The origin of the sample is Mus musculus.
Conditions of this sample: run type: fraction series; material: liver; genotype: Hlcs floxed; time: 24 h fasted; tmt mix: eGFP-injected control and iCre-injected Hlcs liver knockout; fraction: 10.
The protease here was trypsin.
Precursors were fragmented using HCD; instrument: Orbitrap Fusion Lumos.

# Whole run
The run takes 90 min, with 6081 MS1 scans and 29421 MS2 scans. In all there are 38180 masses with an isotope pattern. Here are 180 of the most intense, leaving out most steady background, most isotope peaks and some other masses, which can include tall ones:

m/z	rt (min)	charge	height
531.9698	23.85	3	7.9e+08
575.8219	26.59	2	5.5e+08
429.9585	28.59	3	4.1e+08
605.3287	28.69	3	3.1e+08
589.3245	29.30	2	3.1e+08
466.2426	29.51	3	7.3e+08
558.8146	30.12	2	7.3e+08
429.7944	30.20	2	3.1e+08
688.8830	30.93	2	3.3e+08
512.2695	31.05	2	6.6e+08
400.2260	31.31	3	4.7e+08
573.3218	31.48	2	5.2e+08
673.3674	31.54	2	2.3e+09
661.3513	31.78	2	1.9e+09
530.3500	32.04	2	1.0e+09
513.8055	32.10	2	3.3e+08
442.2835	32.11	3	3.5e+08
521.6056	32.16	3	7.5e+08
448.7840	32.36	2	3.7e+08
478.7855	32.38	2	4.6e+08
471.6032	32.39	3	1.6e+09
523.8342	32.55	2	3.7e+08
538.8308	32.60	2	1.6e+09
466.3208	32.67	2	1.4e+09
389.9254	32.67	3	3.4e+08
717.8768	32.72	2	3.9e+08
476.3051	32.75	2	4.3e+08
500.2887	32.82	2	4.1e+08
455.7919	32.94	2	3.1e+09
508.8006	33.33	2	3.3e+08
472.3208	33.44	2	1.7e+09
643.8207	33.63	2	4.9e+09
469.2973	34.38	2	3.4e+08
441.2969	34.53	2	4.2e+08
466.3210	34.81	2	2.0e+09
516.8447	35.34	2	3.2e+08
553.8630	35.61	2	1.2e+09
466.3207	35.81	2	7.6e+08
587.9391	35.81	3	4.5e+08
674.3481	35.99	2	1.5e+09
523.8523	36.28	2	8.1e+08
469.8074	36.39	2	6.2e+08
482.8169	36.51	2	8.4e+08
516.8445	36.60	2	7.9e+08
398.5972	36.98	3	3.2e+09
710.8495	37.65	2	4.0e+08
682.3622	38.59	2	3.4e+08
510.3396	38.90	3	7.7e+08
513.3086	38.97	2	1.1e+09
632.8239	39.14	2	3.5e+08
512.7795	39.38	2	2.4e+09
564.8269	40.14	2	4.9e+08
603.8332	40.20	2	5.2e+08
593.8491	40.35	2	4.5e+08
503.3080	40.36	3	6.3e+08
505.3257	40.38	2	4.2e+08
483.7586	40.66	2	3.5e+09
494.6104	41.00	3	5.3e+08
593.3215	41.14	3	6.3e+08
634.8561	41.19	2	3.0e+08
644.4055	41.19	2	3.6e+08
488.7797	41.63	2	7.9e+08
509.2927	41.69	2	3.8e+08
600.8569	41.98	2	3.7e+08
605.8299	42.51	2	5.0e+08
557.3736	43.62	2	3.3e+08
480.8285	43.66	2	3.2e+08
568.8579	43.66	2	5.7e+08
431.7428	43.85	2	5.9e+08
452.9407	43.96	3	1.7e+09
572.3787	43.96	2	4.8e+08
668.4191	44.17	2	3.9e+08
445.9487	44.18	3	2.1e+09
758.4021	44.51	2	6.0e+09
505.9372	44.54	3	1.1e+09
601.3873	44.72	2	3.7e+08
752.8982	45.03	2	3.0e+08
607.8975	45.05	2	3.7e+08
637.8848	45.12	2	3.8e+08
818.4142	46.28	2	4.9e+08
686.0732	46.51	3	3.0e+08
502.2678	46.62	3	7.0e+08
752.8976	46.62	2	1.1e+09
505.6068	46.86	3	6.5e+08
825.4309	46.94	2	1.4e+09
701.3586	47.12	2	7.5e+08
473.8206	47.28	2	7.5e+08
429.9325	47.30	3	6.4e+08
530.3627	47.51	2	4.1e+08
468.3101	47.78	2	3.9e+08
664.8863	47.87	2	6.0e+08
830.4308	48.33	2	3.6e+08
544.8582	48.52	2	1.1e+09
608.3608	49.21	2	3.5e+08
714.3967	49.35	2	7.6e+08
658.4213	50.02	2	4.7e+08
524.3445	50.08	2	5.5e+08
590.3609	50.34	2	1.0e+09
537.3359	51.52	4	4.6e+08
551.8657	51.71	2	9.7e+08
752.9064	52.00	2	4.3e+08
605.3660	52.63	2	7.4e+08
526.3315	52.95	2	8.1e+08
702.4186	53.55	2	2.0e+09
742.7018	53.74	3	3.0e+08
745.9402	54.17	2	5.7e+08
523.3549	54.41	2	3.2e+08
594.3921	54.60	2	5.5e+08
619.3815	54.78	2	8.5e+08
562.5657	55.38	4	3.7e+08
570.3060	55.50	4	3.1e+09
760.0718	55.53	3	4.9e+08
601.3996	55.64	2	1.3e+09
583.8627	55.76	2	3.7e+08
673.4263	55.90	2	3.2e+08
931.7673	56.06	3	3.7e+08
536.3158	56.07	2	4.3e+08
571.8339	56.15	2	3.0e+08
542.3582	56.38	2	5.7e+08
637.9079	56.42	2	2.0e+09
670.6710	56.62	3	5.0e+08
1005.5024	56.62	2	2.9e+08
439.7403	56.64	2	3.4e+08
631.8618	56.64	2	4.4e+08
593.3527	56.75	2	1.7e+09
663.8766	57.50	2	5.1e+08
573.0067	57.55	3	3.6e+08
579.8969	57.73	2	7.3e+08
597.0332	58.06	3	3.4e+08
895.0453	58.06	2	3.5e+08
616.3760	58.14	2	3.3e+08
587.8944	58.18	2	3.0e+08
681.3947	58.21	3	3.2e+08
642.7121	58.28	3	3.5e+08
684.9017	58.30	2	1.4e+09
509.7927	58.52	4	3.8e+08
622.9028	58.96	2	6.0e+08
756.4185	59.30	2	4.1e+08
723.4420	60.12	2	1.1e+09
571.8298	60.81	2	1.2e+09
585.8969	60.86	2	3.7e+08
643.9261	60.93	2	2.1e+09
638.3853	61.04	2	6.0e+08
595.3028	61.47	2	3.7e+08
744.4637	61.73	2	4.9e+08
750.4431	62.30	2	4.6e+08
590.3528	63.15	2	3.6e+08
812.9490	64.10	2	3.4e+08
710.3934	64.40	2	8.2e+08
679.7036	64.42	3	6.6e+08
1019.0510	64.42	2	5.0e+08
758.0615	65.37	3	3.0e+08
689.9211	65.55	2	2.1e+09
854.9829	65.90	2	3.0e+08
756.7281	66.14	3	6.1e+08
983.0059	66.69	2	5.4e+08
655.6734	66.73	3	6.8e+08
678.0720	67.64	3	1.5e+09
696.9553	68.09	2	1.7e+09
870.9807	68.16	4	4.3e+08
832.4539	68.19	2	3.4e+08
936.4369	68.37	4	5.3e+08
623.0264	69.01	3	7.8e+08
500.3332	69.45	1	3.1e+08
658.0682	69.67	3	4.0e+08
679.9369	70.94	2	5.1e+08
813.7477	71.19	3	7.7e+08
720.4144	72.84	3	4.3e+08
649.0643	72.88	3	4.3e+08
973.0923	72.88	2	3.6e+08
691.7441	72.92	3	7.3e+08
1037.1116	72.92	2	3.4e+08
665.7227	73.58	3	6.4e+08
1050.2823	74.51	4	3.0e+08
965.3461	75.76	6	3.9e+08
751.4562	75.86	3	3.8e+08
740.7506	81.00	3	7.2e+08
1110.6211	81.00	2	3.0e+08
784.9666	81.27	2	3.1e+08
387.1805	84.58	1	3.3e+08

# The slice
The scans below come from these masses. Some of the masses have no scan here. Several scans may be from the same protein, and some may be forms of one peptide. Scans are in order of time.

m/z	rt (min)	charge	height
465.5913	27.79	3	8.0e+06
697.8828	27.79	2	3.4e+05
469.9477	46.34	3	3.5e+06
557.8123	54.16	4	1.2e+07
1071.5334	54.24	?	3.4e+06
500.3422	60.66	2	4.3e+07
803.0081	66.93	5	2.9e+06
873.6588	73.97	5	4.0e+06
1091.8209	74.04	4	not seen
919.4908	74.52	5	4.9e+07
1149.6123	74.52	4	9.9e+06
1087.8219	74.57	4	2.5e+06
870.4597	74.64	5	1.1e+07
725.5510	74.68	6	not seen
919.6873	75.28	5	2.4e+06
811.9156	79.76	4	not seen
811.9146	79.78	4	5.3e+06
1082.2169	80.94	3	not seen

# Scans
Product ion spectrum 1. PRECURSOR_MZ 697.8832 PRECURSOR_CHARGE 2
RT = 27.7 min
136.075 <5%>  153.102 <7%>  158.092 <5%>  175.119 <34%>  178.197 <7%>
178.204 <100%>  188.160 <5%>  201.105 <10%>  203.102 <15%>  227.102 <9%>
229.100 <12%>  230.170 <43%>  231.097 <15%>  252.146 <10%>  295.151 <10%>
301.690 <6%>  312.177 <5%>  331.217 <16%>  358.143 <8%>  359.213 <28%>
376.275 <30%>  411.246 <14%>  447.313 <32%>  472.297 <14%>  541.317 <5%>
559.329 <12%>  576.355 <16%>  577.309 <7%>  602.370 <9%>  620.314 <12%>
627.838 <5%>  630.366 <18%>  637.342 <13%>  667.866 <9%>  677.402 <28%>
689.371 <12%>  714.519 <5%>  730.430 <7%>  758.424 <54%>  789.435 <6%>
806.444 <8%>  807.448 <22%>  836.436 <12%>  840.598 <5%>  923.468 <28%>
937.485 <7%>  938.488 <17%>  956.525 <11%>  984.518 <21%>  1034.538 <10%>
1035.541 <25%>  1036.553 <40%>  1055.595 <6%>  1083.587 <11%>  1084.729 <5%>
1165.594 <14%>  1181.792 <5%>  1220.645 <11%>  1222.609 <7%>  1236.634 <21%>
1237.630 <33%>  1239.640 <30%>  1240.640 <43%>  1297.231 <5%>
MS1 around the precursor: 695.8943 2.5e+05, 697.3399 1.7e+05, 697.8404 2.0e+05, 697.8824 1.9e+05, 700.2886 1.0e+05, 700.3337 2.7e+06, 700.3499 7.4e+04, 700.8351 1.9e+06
Ions assigned: y1 +R 175.119, y2 +H 312.177, y3 +V 411.246, y5 +PE 637.342, y7 +AQ 836.436, y8 +S 923.468, y9 +L 1036.553, b1 +(+229.16)-E 359.213, b2 +L 472.297, b3 +S 559.329, b4 +A 630.366, b5 +Q 758.424, b7 +PE 984.518, b8 +V 1083.587, b9 +H 1220.645, y1-NH3 158.092, y2-NH3 295.151, y5-NH3 620.314, b3-H2O 541.317, a1 331.217, a4 602.370, a5 730.430, a7 956.525, a8 1055.595, prec-NH3 2+ 689.371, cleaved tag 230.170
Best match: (+229.16)-ELSAQPEVHR 0.99

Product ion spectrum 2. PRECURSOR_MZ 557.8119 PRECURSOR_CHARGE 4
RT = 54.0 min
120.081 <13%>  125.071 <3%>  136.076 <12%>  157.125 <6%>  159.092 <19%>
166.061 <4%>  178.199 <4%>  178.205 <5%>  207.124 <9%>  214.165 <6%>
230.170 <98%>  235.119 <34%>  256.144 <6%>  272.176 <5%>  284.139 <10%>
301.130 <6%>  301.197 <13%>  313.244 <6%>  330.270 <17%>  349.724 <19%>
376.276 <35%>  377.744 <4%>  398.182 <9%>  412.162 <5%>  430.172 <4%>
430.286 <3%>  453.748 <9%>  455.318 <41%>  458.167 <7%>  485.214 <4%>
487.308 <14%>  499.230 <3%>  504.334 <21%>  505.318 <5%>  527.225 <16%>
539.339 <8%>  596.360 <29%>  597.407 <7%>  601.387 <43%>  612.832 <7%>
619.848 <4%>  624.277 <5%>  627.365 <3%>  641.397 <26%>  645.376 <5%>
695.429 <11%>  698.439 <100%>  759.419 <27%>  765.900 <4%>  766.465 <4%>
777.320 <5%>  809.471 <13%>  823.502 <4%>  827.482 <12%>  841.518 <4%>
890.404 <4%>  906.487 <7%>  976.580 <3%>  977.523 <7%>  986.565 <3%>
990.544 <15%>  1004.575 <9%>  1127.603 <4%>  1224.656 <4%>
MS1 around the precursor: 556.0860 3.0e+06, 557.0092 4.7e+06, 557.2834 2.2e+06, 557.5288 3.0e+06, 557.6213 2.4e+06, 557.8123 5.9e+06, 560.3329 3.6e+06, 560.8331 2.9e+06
Ions assigned: y1 +K(+229.16) 376.276, y2 +Q 504.334, y3 +P 601.387, y3 2+ 301.197, y4 +P 698.439, y4 2+ 349.724, y5 +E 827.482, y6 +Y 990.544, y7 +H 1127.603, y8 +P 1224.656, y8 2+ 612.832, b2 +K(+229.16)P 455.318, b3 +W 641.397, b4 2+ +L 377.744, b5 +S 841.518, b6 +Y 1004.575, b8 2+ +PH 619.848, b10 2+ +YE 765.900, y2-NH3 487.308, y5-H2O 809.471, b5-H2O 823.502, b6-H2O 986.565, a1 330.270, a6 976.580, internal PH-CO 207.124, internal PH 235.119, internal PW-CO 256.144, internal PW 284.139, internal HY 301.130, internal YPH 398.182, internal HYE-H2O 412.162, internal HYE 430.172, internal SYPH 485.214, internal PHYE 527.225, internal PHYEP 624.277, Imm-Y 136.076, Imm-W 159.092, cleaved tag 230.170
Best match: K(+229.16)PWLSYPHYEPPQK(+229.16) 0.85; (+229.16)-KPWLSYPHYEPPQK(+229.16) 0.10
These differ only in where the modification sits.

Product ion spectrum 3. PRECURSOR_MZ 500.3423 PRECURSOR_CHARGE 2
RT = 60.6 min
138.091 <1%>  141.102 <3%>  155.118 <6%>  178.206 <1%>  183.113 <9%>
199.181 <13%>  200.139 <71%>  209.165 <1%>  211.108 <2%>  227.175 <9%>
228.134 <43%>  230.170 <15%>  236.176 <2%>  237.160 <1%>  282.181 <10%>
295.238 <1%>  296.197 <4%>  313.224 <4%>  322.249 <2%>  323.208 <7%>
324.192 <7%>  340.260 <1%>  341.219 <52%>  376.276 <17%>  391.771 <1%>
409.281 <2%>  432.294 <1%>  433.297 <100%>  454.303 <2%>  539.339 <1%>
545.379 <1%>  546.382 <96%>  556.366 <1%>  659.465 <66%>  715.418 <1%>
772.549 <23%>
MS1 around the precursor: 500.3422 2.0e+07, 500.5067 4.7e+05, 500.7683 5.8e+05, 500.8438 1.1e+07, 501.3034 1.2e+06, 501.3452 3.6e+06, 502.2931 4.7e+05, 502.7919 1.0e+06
Ions assigned: y1 +K(+229.16) 376.276, y2 +G 433.297, y3 +L 546.382, y4 +L 659.465, y5 +L 772.549, b2 +NL 228.134, b3 +L 341.219, b4 +L 454.303, b2-NH3 211.108, b3-H2O 323.208, b3-NH3 324.192, a2 200.139, a3 313.224, internal LL-CO 199.181, internal LL 227.175, internal LLL 340.260, cleaved tag 230.170
Best match: NLLLLGK(+229.16) 0.99

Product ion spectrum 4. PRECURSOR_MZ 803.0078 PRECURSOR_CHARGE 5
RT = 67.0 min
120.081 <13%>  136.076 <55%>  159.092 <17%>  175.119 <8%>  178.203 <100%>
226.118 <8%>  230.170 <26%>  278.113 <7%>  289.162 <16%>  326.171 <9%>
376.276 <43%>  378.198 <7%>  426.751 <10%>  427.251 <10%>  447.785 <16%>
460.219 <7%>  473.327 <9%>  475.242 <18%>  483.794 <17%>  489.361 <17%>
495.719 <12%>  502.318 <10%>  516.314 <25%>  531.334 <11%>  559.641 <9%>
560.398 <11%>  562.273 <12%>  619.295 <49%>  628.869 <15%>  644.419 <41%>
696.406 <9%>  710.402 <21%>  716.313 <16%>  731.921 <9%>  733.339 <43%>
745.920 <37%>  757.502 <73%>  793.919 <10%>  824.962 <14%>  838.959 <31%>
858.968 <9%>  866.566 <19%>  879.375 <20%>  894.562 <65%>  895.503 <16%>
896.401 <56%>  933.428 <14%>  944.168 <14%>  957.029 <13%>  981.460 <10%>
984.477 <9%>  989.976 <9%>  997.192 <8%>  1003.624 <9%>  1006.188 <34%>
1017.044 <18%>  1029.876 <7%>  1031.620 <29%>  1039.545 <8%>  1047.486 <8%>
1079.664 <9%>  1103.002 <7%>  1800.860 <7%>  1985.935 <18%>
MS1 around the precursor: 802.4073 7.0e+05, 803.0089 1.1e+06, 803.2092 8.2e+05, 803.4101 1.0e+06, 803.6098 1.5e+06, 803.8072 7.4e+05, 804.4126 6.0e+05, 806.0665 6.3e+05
Ions assigned: y1 +R 175.119, y3 +GG 289.162, y4 +W 475.242, y5 +S 562.273, y6 +G 619.295, y7 +N 733.339, y8 +Y 896.401, y17 2+ 933.428, y18 2+ +L 989.976, y19 2+ +D 1047.486, b3 +(+229.16)-STL 531.334, b4 +L 644.419, b5 +I 757.502, b6 +H 894.562, b6 2+ 447.785, b7 +H 1031.620, b7 2+ 516.314, b9 2+ +PQ 628.869, b10 2+ +Y 710.402, b11 2+ +A 745.920, b12 2+ +W 838.959, b12 3+ 559.641, b13 2+ +L 895.503, b15 2+ +QD 1017.044, b22 3+ 944.168, b24 3+ +EG 1006.188, y7-NH3 716.313, y8-NH3 879.375, y18-NH3 2+ 981.460, y20-NH3 2+ 1103.002, a6 866.566, a7 1003.624, internal PQ 226.118, internal YN 278.113, internal PQYA 460.219, Imm-Y 136.076, Imm-W 159.092, cleaved tag 230.170
Best match: (+229.16)-STLLIHHPQYAWLQDLGLREDNEGVYNGSWGGR 0.99

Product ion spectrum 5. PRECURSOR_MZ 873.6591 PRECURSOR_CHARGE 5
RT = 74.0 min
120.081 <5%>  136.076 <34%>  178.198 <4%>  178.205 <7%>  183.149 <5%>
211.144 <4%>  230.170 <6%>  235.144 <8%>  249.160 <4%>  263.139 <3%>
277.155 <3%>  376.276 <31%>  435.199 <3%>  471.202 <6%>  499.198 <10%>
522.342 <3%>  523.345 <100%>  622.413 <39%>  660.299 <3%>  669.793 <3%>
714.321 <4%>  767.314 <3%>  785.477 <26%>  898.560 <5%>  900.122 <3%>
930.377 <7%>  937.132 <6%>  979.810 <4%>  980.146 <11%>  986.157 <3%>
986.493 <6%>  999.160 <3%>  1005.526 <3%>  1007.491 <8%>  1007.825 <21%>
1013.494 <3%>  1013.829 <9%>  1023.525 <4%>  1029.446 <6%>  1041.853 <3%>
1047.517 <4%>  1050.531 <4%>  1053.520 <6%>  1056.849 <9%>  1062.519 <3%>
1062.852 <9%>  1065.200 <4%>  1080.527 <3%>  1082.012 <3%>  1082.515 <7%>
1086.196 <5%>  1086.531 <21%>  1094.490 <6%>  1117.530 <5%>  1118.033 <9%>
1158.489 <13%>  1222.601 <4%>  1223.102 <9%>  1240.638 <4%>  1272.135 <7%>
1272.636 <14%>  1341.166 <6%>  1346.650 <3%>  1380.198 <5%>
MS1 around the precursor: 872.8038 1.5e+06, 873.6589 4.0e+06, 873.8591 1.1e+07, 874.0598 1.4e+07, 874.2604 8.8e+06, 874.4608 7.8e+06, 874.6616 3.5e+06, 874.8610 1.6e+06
Ions assigned: y1 +K(+229.16) 376.276, y2 +F 523.345, y3 +V 622.413, y4 +Y 785.477, y5 +L 898.560, b4 499.198, b7 +PGN 767.314, b8 +Y 930.377, b9 +V 1029.446, b10 +E 1158.489, b20 2+ 1082.012, b21 2+ +A 1117.530, b23 2+ +PI 1222.601, b24 2+ +V 1272.135, b27 3+ +HQE 979.810, b28 3+ +T 1013.494, b29 3+ +F 1062.519, b30 3+ +A 1086.196, b4-CH4SO 435.199, b10-CH4SO 1094.490, b12-H2O 2+ 669.793, a4 471.202, internal PI-CO 183.149, internal PI 211.144, internal YV-CO 235.144, internal LY-CO 249.160, internal YV 263.139, internal LY 277.155, internal PGNYVE 660.299, Imm-F 120.081, Imm-Y 136.076, cleaved tag 230.170, b27 3+ iso1 980.146, b28 3+ iso1 1013.829, b29 3+ iso1 1062.852, b20 2+ iso1 1082.515, b21 2+ iso1 1118.033, b23 2+ iso1 1223.102, b24 2+ iso1 1272.636
Best match: VM(+15.99)DHPGNYVEPTIVTGLAHDAPIVHQETFAPILYVFK(+229.16) 0.95

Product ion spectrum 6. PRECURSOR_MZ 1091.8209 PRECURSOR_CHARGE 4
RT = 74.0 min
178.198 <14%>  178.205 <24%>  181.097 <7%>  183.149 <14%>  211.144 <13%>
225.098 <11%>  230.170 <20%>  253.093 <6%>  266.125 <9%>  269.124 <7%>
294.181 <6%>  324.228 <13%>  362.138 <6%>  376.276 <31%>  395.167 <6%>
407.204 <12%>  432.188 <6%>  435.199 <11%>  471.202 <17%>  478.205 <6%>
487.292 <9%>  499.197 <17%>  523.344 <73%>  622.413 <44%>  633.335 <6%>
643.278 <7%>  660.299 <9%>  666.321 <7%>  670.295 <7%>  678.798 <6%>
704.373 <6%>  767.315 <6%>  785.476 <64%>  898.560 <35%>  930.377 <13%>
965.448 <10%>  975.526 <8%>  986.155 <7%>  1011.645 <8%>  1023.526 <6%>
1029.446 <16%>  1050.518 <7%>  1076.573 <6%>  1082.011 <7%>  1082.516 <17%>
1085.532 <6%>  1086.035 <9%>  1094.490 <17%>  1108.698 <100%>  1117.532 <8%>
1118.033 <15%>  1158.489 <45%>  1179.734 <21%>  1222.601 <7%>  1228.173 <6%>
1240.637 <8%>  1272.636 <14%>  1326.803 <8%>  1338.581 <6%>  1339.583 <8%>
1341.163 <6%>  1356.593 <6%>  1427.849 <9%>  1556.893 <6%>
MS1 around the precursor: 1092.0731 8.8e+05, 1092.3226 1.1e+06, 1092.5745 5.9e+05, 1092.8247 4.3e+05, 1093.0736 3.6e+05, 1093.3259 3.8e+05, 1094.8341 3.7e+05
The same neutral mass as scan 5, at another charge and at about the same time. The peaks in common include scan 5's b20 2+, b21 2+, b23 2+, y1, y2, y3, y4 and y5.
Ions assigned: y1 +K(+229.16) 376.276, y2 +F 523.344, y3 +V 622.413, y4 +Y 785.476, y5 +L 898.560, y6 +I 1011.645, y7 +P 1108.698, y8 +A 1179.734, y9 +F 1326.803, y10 +T 1427.849, y11 +E 1556.893, b3 +VM(+15.99)D 362.138, b4 +H 499.197, b7 +PGN 767.315, b8 +Y 930.377, b9 +V 1029.446, b10 +E 1158.489, b12 +PT 1356.593, b12 2+ 678.798, b20 2+ 1082.011, b21 2+ +A 1117.532, b23 2+ +PI 1222.601, b4-CH4SO 435.199, b9-CH4SO 965.448, b10-CH4SO 1094.490, b12-H2O 1338.581, a4 471.202, internal PI-CO 183.149, internal PI 211.144, internal DH-CO 225.098, internal DH 253.093, internal HQ 266.125, internal PGN 269.124, internal PIL 324.228, internal HQE 395.167, internal PGNY 432.188, internal PILY 487.292, internal PGNYVE 660.299, internal PIVHQE 704.373, cleaved tag 230.170, b21 2+ iso1 1118.033, b12-H2O iso1 1339.583
Best match: VM(+15.99)DHPGNYVEPTIVTGLAHDAPIVHQETFAPILYVFK(+229.16) 0.98

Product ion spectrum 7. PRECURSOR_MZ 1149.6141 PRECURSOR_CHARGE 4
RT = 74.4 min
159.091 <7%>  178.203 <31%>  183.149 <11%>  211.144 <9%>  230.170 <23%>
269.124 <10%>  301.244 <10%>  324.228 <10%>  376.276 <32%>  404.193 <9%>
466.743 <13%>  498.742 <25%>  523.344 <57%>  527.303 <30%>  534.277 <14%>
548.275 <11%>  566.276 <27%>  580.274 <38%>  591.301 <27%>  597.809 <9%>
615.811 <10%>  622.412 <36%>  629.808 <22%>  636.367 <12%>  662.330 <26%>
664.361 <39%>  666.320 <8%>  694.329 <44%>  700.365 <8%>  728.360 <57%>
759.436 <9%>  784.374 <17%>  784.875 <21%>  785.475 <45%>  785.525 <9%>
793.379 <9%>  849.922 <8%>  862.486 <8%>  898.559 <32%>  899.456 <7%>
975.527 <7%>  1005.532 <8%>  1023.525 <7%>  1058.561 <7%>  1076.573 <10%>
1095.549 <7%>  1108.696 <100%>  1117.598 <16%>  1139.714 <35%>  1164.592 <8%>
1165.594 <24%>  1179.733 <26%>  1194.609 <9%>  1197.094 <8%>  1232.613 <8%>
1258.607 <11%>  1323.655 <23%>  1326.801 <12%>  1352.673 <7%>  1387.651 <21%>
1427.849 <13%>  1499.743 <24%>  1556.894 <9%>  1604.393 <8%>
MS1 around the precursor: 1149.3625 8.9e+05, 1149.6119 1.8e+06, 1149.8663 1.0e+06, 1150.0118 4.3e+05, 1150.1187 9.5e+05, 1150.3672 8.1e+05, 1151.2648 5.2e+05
Ions assigned: y1 +K(+229.16) 376.276, y2 +F 523.344, y3 +V 622.412, y4 +Y 785.475, y5 +L 898.559, y7 +PI 1108.696, y8 +A 1179.733, y9 +F 1326.801, y10 +T 1427.849, y11 +E 1556.894, b3 +(+229.16)-VM(+15.99)D 591.301, b4 +H 728.360, b7 2+ +PGN 498.742, b8 2+ +Y 580.274, b9 +V 1258.607, b9 2+ 629.808, b10 +E 1387.651, b10 2+ 694.329, b12 2+ +PT 793.379, b13 2+ +I 849.922, b14 2+ +V 899.456, b3-CH4SO 527.303, b4-CH4SO 664.361, b8-CH4SO 1095.549, b9-CH4SO 1194.609, b10-CH4SO 1323.655, b12-H2O 2+ 784.374, a1 301.244, a4 700.365, internal PI-CO 183.149, internal PI 211.144, internal PGN 269.124, internal PIL 324.228, cleaved tag 230.170, b12-H2O 2+ iso1 784.875
Best match: (+229.16)-VM(+15.99)DHPGNYVEPTIVTGLAHDAPIVHQETFAPILYVFK(+229.16) picked at isotope +2 0.98

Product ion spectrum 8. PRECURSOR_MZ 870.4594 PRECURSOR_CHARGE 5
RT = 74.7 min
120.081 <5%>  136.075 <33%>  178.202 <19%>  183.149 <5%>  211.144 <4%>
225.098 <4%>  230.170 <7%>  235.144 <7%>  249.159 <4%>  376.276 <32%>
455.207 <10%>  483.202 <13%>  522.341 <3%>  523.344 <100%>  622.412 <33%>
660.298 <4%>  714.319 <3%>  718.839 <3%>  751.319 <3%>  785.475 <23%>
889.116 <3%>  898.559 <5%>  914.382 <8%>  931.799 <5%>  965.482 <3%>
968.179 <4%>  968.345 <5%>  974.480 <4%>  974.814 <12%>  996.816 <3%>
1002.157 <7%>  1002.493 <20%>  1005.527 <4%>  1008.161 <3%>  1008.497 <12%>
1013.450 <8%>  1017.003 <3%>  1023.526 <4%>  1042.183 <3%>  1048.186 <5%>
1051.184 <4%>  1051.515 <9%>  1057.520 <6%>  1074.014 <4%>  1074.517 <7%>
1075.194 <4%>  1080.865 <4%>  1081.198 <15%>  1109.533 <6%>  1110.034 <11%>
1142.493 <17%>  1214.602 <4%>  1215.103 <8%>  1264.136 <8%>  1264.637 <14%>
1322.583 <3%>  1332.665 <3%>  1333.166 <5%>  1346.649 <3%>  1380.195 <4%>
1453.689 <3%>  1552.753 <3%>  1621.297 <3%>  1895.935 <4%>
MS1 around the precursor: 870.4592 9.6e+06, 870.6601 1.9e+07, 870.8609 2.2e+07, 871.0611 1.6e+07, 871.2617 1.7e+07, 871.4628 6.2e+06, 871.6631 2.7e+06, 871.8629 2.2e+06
Against scan 6, the neutral mass is about 15.99 Da lighter. The peaks in common include that scan's y1, y2, y3, y4 and y5. Moved by the same mass: that scan's b4 to 483.202, b7 to 751.319, b8 to 914.382, b9 to 1013.450, b10 to 1142.493.
Ions assigned: y1 +K(+229.16) 376.276, y2 +F 523.344, y3 +V 622.412, y4 +Y 785.475, y5 +L 898.559, b4 483.202, b7 +PGN 751.319, b8 +Y 914.382, b9 +V 1013.450, b10 +E 1142.493, b13 +PTI 1453.689, b14 +V 1552.753, b20 2+ 1074.014, b21 2+ +A 1109.533, b23 2+ +PI 1214.602, b24 2+ +V 1264.136, b25 2+ +H 1332.665, b27 3+ +QE 974.480, b28 3+ +T 1008.161, b30 3+ +FA 1080.865, b12-H2O 1322.583, a4 455.207, internal PI-CO 183.149, internal PI 211.144, internal PGNYVE 660.298, Imm-F 120.081, Imm-Y 136.075, cleaved tag 230.170, b27 3+ iso1 974.814, b20 2+ iso1 1074.517, b30 3+ iso1 1081.198, b21 2+ iso1 1110.034, b23 2+ iso1 1215.103, b24 2+ iso1 1264.637, b25 2+ iso1 1333.166
Best match: VMDHPGNYVEPTIVTGLAHDAPIVHQETFAPILYVFK(+229.16) 0.99

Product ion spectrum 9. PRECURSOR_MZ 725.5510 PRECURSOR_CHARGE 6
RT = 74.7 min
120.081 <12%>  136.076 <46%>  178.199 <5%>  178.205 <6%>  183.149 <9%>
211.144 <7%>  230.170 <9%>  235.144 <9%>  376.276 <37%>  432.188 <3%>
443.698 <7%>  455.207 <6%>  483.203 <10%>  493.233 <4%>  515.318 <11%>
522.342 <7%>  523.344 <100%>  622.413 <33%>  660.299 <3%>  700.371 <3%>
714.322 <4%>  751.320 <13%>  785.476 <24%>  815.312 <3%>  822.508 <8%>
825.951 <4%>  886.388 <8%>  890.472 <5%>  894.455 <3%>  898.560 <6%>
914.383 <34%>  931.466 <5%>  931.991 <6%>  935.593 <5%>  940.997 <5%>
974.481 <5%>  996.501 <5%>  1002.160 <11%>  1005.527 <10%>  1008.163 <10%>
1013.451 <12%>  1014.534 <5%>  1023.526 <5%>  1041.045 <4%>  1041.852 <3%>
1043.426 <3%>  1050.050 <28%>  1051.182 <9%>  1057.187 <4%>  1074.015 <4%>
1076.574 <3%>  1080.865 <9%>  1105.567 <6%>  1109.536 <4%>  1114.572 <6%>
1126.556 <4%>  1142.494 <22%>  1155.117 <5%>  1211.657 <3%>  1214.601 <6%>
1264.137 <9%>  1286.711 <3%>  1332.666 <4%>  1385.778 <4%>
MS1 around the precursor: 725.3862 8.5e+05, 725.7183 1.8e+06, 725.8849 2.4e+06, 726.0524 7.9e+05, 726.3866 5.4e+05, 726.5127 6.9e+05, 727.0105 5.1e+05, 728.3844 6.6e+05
The same neutral mass as scan 8, at another charge and at about the same time. Recurring here: scan 8's b27 3+, b28 3+, b30 3+, y1, y2, y3, y4 and y5.
Ions assigned: y1 +K(+229.16) 376.276, y2 +F 523.344, y3 +V 622.413, y4 +Y 785.476, y5 +L 898.560, b4 483.203, b7 +PGN 751.320, b8 +Y 914.383, b9 +V 1013.451, b10 +E 1142.494, b20 2+ 1074.015, b21 2+ +A 1109.536, b23 2+ +PI 1214.601, b24 2+ +V 1264.137, b25 2+ +H 1332.666, b26 3+ +Q 931.466, b27 3+ +E 974.481, b28 3+ +T 1008.163, b29 3+ +F 1057.187, b30 3+ +A 1080.865, a4 455.207, a8 886.388, internal PI-CO 183.149, internal PI 211.144, internal PGNY 432.188, internal PGNYVE 660.299, Imm-F 120.081, Imm-Y 136.076, cleaved tag 230.170
Best match: VMDHPGNYVEPTIVTGLAHDAPIVHQETFAPILYVFK(+229.16) 0.99

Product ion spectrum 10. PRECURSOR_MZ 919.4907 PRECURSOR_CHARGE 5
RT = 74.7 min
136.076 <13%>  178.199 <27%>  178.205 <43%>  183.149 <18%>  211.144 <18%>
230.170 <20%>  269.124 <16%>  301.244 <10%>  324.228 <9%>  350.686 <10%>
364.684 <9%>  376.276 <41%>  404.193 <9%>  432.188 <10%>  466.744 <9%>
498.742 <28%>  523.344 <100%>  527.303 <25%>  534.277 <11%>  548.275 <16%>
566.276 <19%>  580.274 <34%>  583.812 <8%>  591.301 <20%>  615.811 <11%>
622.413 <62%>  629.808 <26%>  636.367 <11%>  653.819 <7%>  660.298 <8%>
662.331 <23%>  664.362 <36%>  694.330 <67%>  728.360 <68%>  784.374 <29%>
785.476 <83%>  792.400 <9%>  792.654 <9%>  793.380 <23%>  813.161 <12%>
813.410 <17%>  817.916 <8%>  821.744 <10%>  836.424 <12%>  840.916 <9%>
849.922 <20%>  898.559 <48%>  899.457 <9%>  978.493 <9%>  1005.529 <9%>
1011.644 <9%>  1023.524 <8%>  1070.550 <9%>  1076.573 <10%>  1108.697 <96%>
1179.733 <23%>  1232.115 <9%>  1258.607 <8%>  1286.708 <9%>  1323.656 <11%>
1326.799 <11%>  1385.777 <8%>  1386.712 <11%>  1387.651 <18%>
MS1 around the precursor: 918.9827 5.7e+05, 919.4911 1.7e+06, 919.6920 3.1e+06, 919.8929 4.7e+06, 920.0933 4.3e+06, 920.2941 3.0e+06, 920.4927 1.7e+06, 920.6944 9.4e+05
Relative to scan 5, the neutral mass is about 229.16 Da heavier. The peaks in common include scan 5's y1, y2, y3, y4 and y5. Moved by the same mass, divided by the ion's charge: scan 5's b4 to 728.360, b9 to 1258.607, b10 to 1387.651, b21 2+ to 1232.115, b24 2+ to 1386.712.
Ions assigned: y1 +K(+229.16) 376.276, y2 +F 523.344, y3 +V 622.413, y4 +Y 785.476, y5 +L 898.559, y6 +I 1011.644, y7 +P 1108.697, y8 +A 1179.733, y9 +F 1326.799, b3 +(+229.16)-VM(+15.99)D 591.301, b4 +H 728.360, b4 2+ 364.684, b7 2+ +PGN 498.742, b8 2+ +Y 580.274, b9 +V 1258.607, b9 2+ 629.808, b10 +E 1387.651, b10 2+ 694.330, b12 2+ +PT 793.380, b13 2+ +I 849.922, b14 2+ +V 899.457, b16 2+ +TG 978.493, b18 2+ +LA 1070.550, b21 2+ +HDA 1232.115, b21 3+ 821.744, b24 2+ +PIV 1386.712, b3-CH4SO 527.303, b4-CH4SO 664.362, b10-CH4SO 1323.656, b12-H2O 2+ 784.374, b13-H2O 2+ 840.916, a1 301.244, internal PI-CO 183.149, internal PI 211.144, internal PGN 269.124, internal PIL 324.228, internal PGNY 432.188, internal PGNYVE 660.298, Imm-Y 136.076, cleaved tag 230.170
Best match: (+229.16)-VM(+15.99)DHPGNYVEPTIVTGLAHDAPIVHQETFAPILYVFK(+229.16) 0.99

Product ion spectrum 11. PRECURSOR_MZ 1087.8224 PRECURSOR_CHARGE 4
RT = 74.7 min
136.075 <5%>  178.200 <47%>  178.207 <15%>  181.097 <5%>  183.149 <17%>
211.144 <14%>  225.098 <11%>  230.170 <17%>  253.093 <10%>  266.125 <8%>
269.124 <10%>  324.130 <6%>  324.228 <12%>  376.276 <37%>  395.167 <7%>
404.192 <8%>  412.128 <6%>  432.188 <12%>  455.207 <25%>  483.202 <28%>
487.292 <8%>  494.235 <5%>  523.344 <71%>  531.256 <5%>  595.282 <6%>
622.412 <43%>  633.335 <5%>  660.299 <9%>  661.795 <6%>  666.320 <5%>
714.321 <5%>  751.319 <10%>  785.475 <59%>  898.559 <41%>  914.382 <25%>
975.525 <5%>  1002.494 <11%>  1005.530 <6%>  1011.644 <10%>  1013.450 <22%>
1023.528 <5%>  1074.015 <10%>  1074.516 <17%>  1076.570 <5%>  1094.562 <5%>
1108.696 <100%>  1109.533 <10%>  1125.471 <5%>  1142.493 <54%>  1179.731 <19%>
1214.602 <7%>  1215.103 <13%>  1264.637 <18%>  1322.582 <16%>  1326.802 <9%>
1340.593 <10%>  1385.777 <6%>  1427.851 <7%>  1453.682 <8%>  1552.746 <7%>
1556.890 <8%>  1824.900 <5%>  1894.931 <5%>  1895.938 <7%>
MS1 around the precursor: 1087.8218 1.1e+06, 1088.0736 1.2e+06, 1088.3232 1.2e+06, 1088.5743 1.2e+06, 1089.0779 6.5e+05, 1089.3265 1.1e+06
Same neutral mass as scan 8, in a different charge state and at about the same time. The peaks in common include scan 8's b20 2+, b21 2+, b23 2+, y1, y2, y3, y4 and y5.
Ions assigned: y1 +K(+229.16) 376.276, y2 +F 523.344, y3 +V 622.412, y4 +Y 785.475, y5 +L 898.559, y6 +I 1011.644, y7 +P 1108.696, y8 +A 1179.731, y9 +F 1326.802, y10 +T 1427.851, y11 +E 1556.890, b4 483.202, b7 +PGN 751.319, b8 +Y 914.382, b9 +V 1013.450, b10 +E 1142.493, b12 +PT 1340.593, b13 +I 1453.682, b14 +V 1552.746, b18 1894.931, b20 2+ +HD 1074.015, b21 2+ +A 1109.533, b23 2+ +PI 1214.602, b10-NH3 1125.471, b12-H2O 1322.582, b12-H2O 2+ 661.795, a4 455.207, internal PI-CO 183.149, internal PI 211.144, internal DH-CO 225.098, internal DH 253.093, internal HQ 266.125, internal PGN 269.124, internal AHD 324.130, internal PIL 324.228, internal HQE 395.167, internal PGNY 432.188, internal PILY 487.292, internal VHQE 494.235, internal PGNYV 531.256, internal PGNYVE 660.299, Imm-Y 136.075, cleaved tag 230.170, b20 2+ iso1 1074.516, b23 2+ iso1 1215.103, b18 iso1 1895.938
Best match: VMDHPGNYVEPTIVTGLAHDAPIVHQETFAPILYVFK(+229.16) 0.99

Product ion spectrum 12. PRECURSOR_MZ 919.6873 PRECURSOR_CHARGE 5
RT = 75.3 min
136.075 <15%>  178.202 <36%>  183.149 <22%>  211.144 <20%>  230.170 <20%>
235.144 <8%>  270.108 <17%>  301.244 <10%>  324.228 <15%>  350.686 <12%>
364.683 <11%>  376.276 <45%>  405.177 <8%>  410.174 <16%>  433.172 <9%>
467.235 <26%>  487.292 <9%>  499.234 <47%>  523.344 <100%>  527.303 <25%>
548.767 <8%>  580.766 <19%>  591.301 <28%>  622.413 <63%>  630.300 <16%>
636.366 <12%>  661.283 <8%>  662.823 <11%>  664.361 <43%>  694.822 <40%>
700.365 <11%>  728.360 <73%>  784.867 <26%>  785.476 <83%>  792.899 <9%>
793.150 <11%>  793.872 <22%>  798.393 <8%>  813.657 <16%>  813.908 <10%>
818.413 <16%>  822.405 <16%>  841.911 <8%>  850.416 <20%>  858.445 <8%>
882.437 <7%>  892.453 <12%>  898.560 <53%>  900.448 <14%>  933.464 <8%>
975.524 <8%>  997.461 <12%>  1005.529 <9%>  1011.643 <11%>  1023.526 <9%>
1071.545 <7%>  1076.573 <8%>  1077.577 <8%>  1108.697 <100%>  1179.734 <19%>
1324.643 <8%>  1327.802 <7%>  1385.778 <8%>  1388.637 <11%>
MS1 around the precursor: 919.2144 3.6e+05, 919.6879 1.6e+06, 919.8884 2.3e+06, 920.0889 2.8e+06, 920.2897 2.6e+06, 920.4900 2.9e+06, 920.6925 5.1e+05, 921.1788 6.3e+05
Against scan 10, the neutral mass is about 0.98 Da heavier. The peaks in common include that scan's y1, y2, y3, y4, y5, y6, y7 and y8. Shifted by that mass, divided by the ion's charge: scan 10's b7 2+ to 499.234, b8 2+ to 580.766, b9 2+ to 630.300, b10 to 1388.637, b10 2+ to 694.822.
Ions assigned: y1 +K(+229.16) 376.276, y2 +F 523.344, y3 +V 622.413, y4 +Y 785.476, y5 +L 898.560, y6 +I 1011.643, y7 +P 1108.697, y8 +A 1179.734, b3 +(+229.16)-VM(+15.99)D 591.301, b4 +H 728.360, b4 2+ 364.683, b6 +PG 882.437, b7 +N(+0.98) 997.461, b7 2+ 499.234, b8 2+ +Y 580.766, b9 2+ +V 630.300, b10 +E 1388.637, b10 2+ 694.822, b12 2+ +PT 793.872, b13 2+ +I 850.416, b20 3+ 798.393, b3-CH4SO 527.303, b4-CH4SO 664.361, b7-CH4SO 933.464, b10-CH4SO 1324.643, b12-H2O 2+ 784.867, a1 301.244, a4 700.365, internal PI-CO 183.149, internal PI 211.144, internal PGN(+0.98) 270.108, internal PIL 324.228, internal PGN(+0.98)Y 433.172, internal PILY 487.292, internal PGN(+0.98)YVE 661.283, Imm-Y 136.075, cleaved tag 230.170
Best match: (+229.16)-VM(+15.99)DHPGN(+0.98)YVEPTIVTGLAHDAPIVHQETFAPILYVFK(+229.16) 0.98

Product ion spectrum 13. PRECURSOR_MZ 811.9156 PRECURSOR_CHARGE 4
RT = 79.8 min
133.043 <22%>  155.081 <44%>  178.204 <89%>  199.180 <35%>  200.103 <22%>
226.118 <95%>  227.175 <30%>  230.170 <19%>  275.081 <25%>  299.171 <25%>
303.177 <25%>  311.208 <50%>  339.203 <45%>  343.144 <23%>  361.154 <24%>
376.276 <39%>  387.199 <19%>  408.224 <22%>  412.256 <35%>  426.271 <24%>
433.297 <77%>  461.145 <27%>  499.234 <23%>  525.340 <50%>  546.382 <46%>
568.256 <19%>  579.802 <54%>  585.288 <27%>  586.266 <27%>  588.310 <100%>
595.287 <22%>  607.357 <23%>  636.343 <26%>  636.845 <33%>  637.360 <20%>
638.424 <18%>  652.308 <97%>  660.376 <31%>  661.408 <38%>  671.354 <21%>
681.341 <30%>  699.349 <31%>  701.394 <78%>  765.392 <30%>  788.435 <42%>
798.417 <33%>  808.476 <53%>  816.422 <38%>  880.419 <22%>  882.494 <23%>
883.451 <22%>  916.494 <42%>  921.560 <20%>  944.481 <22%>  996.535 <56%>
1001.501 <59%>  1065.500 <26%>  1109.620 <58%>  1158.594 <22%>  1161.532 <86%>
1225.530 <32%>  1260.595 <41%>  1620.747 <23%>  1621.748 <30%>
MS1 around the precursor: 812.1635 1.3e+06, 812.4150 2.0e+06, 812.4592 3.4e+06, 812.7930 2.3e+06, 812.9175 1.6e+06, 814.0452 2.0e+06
Ions assigned: y5 595.287, y6 +G 652.308, y7 +I 765.392, y8 +D 880.419, y11 +GGA 1065.500, y12 +C(+57.02) 1225.530, b2 +II 227.175, b4 +AQ 426.271, b5 +V 525.340, b6 +L 638.424, b8 +ED 882.494, b9 +N 996.535, b10 +L 1109.620, y6-CH4SO 588.310, y7-CH4SO 701.394, y8-CH4SO 816.422, y10-CH4SO 944.481, y11-CH4SO 1001.501, y12-CH4SO 1161.532, y13-CH4SO 1260.595, y16-CH4SO 1620.747, a2 199.180, internal PGA 226.118, internal C(+57.02)GG 275.081, internal AQV 299.171, internal LPGA 339.203, internal IC(+57.02)S-H2O 343.144, internal IC(+57.02)S 361.154, internal IAQV 412.256, internal PGAIC(+57.02) 499.234, internal PGAIC(+57.02)S 586.266, Imm-C(cam) 133.043, y16-CH4SO iso1 1621.748
Best match: IIAQVLEDNLLPGAIC(+57.02)SLVC(+57.02)GGADIGTTM(+15.99)AR 0.90

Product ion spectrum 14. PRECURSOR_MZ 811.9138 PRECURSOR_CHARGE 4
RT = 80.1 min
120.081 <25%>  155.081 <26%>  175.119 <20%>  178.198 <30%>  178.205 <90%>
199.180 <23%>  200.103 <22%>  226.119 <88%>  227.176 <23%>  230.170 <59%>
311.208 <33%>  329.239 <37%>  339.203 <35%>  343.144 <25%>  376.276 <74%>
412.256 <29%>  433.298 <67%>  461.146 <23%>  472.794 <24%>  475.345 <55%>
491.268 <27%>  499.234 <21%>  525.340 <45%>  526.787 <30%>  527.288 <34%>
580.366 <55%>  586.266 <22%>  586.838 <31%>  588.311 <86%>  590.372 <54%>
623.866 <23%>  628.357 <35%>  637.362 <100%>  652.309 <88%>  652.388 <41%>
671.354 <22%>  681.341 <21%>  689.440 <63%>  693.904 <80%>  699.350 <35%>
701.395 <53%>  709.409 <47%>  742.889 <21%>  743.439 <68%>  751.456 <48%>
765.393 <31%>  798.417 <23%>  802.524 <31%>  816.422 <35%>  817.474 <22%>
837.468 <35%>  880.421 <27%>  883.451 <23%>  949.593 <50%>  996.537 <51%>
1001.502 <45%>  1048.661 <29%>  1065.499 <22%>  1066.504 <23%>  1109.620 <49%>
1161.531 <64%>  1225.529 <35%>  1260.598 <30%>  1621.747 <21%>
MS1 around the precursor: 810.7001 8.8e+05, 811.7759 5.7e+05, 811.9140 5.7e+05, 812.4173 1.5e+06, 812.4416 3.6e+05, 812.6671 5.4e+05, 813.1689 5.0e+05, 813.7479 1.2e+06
Same precursor as scan 13 and at about the same time. The peaks in common include scan 13's b5, b9, b10, y6, y7, y8, y11 and y12.
Ions assigned: y1 +R 175.119, y6 652.309, y7 +I 765.393, y8 +D 880.421, y11 +GGA 1065.499, y12 +C(+57.02) 1225.529, b2 +II 227.176, b5 +AQV 525.340, b9 996.537, b10 +L 1109.620, y6-CH4SO 588.311, y7-CH4SO 701.395, y8-CH4SO 816.422, y11-CH4SO 1001.502, y12-CH4SO 1161.531, y13-CH4SO 1260.598, a2 199.180, y11 iso1 1066.504
Best match: IIAQVLEDNLLPGAIC(+57.02)SLVC(+57.02)GGADIGTTM(+15.99)AR 0.90

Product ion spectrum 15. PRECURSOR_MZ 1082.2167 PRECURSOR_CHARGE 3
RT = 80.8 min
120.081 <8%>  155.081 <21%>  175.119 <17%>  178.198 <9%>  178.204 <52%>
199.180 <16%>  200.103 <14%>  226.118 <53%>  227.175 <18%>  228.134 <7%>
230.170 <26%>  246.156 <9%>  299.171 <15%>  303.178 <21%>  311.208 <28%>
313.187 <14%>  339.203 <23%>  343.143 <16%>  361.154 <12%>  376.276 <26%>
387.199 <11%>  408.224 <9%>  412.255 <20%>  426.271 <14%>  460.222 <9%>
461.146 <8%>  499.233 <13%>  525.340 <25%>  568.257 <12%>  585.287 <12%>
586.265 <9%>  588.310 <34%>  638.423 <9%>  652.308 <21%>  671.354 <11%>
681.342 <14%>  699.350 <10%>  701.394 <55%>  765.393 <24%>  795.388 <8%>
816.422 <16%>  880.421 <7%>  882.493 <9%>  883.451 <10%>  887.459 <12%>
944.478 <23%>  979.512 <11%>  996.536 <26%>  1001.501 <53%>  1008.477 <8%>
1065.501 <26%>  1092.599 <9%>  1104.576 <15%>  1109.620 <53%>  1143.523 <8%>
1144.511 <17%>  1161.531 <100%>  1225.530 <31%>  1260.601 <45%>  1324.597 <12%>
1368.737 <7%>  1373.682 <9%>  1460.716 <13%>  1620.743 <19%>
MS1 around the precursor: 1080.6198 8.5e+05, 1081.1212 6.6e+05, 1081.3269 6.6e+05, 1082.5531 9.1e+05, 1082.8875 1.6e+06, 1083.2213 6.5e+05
The same neutral mass as scan 14, in a different charge state. The peaks in common include that scan's b9, b10, y1, y6, y7, y8, y11 and y12.
Ions assigned: y1 +R 175.119, y2 +A 246.156, y6 652.308, y7 +I 765.393, y8 +D 880.421, y10 +GA 1008.477, y11 +G 1065.501, y12 +C(+57.02) 1225.530, y13 +V 1324.597, b2 +II 227.175, b4 +AQ 426.271, b5 +V 525.340, b6 +L 638.423, b8 +ED 882.493, b9 +N 996.536, b10 +L 1109.620, y6-CH4SO 588.310, y7-CH4SO 701.394, y8-CH4SO 816.422, y9-CH4SO 887.459, y10-CH4SO 944.478, y11-CH4SO 1001.501, y12-CH4SO 1161.531, y13-CH4SO 1260.601, y14-CH4SO 1373.682, y15-CH4SO 1460.716, y16-CH4SO 1620.743, b9-NH3 979.512, b10-NH3 1092.599, a2 199.180, internal PGA 226.118, internal AQV 299.171, internal IAQ 313.187, internal LPGA 339.203, internal IC(+57.02)S-H2O 343.143, internal IC(+57.02)S 361.154, internal IAQV 412.255, internal C(+57.02)SLV 460.222, internal PGAIC(+57.02) 499.233, internal PGAIC(+57.02)S 586.265
Best match: IIAQVLEDNLLPGAIC(+57.02)SLVC(+57.02)GGADIGTTM(+15.99)AR 0.99

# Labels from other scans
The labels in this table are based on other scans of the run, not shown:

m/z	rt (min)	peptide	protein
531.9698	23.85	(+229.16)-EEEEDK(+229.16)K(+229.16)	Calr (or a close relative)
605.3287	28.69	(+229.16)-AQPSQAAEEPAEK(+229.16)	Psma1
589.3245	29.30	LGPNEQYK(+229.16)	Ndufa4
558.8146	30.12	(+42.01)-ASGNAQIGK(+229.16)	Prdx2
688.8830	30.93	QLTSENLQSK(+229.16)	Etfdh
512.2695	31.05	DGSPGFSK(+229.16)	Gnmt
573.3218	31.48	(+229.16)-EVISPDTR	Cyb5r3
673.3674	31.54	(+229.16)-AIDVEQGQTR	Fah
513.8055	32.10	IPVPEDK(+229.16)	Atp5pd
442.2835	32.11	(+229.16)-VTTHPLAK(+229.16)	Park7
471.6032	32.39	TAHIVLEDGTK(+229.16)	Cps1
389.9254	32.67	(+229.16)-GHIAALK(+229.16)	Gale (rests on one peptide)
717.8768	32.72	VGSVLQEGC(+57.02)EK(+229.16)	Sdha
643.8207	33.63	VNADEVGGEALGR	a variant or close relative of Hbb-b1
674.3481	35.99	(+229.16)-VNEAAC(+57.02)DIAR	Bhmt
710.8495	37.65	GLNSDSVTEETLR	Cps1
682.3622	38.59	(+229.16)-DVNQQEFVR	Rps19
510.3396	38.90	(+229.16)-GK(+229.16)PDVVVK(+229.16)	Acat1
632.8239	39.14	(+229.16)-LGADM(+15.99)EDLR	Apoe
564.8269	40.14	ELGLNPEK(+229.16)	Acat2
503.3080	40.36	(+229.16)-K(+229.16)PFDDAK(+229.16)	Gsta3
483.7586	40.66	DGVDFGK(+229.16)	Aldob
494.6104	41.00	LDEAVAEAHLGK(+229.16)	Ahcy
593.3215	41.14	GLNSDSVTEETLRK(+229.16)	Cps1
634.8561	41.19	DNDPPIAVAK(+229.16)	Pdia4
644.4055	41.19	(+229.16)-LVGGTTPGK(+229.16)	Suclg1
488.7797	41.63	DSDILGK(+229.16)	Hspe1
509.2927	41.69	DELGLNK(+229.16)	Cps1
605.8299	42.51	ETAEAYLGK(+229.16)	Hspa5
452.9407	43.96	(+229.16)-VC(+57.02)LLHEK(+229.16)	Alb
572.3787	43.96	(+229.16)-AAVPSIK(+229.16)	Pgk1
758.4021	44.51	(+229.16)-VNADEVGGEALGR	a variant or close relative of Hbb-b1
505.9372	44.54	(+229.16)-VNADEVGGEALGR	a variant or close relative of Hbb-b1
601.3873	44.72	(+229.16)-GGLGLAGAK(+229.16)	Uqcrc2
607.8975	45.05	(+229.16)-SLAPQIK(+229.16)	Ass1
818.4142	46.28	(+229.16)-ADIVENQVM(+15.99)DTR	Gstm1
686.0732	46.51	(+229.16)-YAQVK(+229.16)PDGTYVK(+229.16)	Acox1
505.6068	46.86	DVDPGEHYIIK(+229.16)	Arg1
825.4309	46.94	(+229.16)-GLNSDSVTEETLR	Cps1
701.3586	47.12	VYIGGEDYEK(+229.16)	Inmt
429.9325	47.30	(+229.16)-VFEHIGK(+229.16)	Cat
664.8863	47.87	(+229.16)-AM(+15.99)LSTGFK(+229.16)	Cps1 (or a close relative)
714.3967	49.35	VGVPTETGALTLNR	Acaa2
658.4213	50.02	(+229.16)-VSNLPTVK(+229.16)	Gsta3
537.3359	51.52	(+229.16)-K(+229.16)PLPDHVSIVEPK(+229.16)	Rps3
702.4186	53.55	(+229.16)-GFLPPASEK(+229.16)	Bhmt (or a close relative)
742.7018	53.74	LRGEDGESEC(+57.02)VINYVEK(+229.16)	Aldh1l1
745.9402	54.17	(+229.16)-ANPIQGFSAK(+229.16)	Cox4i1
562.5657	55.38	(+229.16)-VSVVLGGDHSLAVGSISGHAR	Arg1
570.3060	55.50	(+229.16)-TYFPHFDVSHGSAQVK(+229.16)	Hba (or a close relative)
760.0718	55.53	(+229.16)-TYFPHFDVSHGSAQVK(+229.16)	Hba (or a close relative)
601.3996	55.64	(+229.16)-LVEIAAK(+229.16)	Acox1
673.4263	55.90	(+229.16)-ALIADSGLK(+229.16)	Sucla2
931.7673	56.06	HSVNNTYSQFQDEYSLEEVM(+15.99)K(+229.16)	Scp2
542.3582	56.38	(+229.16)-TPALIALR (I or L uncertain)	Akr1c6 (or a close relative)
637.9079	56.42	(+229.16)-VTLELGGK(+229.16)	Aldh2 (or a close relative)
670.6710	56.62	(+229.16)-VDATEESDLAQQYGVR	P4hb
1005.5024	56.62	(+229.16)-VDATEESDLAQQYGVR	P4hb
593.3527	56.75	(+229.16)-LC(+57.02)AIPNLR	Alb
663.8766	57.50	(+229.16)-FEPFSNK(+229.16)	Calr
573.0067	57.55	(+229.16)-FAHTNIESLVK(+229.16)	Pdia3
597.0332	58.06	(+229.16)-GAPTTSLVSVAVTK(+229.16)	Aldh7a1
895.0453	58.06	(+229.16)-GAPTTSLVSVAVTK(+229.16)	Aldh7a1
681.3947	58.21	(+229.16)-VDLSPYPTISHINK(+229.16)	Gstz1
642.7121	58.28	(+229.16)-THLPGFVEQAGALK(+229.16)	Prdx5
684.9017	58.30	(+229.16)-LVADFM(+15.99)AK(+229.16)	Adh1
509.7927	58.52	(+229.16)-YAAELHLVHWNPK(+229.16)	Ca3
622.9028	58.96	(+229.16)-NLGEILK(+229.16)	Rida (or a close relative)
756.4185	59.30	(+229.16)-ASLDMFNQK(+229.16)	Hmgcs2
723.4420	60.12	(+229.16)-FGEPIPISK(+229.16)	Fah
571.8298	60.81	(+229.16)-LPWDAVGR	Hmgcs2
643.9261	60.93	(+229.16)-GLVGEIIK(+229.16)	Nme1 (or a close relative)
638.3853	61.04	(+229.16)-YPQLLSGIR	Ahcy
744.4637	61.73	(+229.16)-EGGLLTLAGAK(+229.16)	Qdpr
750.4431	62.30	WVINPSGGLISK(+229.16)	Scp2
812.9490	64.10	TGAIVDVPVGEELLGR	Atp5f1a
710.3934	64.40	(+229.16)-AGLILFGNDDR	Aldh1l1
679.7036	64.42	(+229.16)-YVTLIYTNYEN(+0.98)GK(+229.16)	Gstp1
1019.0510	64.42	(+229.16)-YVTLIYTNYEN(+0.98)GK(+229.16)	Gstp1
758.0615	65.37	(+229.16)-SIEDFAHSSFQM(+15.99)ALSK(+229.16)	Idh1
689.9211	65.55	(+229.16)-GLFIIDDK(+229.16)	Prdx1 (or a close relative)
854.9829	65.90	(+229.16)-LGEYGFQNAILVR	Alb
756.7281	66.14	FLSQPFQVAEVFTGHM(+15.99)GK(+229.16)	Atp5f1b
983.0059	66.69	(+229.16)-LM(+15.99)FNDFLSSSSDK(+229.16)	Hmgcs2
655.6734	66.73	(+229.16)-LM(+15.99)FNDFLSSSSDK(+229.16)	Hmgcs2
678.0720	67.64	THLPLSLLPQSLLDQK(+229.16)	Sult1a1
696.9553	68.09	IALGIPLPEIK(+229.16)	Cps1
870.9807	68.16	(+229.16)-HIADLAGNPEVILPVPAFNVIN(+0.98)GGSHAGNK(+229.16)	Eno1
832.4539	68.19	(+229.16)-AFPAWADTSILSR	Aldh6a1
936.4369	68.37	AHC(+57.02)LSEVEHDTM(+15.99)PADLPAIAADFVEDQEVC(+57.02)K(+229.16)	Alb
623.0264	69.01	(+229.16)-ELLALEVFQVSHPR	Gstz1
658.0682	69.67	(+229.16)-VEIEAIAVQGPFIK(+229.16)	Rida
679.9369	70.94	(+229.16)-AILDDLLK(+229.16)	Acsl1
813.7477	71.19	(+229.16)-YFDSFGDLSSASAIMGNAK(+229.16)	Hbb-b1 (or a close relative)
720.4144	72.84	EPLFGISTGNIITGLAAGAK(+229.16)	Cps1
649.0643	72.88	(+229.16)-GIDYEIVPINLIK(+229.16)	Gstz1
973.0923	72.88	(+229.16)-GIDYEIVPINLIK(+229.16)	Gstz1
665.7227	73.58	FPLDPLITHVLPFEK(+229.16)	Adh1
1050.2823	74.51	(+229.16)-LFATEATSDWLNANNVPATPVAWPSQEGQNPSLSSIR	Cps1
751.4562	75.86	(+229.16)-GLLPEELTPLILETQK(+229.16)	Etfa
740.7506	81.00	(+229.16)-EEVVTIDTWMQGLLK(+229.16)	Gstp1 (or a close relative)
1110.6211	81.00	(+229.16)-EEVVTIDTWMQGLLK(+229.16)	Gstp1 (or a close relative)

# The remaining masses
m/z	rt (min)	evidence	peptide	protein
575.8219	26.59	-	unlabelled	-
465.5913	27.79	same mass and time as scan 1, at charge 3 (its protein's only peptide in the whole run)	(+229.16)-ELSAQPEVHR	Sacm1l (rests on one peptide)
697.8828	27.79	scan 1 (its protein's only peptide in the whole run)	(+229.16)-ELSAQPEVHR	Sacm1l (rests on one peptide)
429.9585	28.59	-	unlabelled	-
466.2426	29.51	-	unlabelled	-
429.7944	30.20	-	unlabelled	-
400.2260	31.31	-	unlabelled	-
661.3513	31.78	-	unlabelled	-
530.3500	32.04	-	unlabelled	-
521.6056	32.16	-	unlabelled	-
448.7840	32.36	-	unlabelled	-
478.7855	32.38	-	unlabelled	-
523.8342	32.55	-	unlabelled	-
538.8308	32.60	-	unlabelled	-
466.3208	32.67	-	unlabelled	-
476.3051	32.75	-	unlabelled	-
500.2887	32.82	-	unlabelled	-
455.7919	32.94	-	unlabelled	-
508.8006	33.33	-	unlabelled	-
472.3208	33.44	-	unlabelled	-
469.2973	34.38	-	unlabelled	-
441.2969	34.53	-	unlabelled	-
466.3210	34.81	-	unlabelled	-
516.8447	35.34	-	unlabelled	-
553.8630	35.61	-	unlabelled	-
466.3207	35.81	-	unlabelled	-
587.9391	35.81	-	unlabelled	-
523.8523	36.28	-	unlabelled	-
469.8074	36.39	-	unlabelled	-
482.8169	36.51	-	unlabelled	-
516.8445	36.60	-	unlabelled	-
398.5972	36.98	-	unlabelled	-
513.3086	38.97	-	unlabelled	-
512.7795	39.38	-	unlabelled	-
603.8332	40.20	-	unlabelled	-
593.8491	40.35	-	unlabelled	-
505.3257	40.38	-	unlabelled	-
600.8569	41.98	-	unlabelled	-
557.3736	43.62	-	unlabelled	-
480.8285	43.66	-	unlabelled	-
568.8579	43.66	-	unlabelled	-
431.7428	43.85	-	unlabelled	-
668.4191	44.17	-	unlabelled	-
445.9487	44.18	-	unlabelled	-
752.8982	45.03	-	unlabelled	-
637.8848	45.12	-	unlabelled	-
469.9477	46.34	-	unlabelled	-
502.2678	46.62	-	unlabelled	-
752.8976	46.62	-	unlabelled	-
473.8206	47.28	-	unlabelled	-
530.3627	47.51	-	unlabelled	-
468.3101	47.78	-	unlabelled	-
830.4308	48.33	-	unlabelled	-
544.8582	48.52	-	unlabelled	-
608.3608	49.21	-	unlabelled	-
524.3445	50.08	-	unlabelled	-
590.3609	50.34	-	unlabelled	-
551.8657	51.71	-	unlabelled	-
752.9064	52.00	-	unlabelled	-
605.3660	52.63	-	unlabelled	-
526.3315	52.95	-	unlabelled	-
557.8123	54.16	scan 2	K(+229.16)PWLSYPHYEPPQK(+229.16) (site uncertain)	Pcyox1
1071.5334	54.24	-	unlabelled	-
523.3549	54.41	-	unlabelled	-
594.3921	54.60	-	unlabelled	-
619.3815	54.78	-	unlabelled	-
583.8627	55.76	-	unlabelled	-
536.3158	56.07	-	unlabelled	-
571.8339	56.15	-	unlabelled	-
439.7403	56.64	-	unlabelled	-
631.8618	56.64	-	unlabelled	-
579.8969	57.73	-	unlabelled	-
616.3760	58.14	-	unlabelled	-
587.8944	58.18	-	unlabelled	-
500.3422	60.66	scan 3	NLLLLGK(+229.16)	Rmdn1
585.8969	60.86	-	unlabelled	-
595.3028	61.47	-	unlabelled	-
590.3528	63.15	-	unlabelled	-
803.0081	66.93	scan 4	(+229.16)-STLLIHHPQYAWLQDLGLREDNEGVYNGSWGGR	Aldh7a1
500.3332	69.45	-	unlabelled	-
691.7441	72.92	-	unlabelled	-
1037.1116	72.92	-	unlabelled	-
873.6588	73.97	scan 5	VM(+15.99)DHPGNYVEPTIVTGLAHDAPIVHQETFAPILYVFK(+229.16)	Aldh7a1
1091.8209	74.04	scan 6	VM(+15.99)DHPGNYVEPTIVTGLAHDAPIVHQETFAPILYVFK(+229.16)	Aldh7a1
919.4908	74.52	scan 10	(+229.16)-VM(+15.99)DHPGNYVEPTIVTGLAHDAPIVHQETFAPILYVFK(+229.16)	Aldh7a1
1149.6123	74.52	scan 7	(+229.16)-VM(+15.99)DHPGNYVEPTIVTGLAHDAPIVHQETFAPILYVFK(+229.16) picked at isotope +2	Aldh7a1
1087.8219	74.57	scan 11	VMDHPGNYVEPTIVTGLAHDAPIVHQETFAPILYVFK(+229.16)	Aldh7a1
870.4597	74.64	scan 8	VMDHPGNYVEPTIVTGLAHDAPIVHQETFAPILYVFK(+229.16)	Aldh7a1
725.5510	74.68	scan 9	VMDHPGNYVEPTIVTGLAHDAPIVHQETFAPILYVFK(+229.16)	Aldh7a1
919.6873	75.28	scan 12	(+229.16)-VM(+15.99)DHPGN(+0.98)YVEPTIVTGLAHDAPIVHQETFAPILYVFK(+229.16)	Aldh7a1
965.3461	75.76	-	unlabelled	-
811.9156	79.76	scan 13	IIAQVLEDNLLPGAIC(+57.02)SLVC(+57.02)GGADIGTTM(+15.99)AR	Aldh7a1
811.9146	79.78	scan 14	IIAQVLEDNLLPGAIC(+57.02)SLVC(+57.02)GGADIGTTM(+15.99)AR	Aldh7a1
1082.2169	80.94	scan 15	IIAQVLEDNLLPGAIC(+57.02)SLVC(+57.02)GGADIGTTM(+15.99)AR	Aldh7a1
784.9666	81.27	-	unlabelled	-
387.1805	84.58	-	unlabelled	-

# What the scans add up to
- Scans 4, 5, 6, 7, 8, 9, 10, 11, 12, 13, 14 and 15: 3 peptides of Alpha-aminoadipic semialdehyde dehydrogenase (Aldh7a1, Q9DBF1). These scans cover residues 30-62, 233-263 and 401-437 of its 539 residues.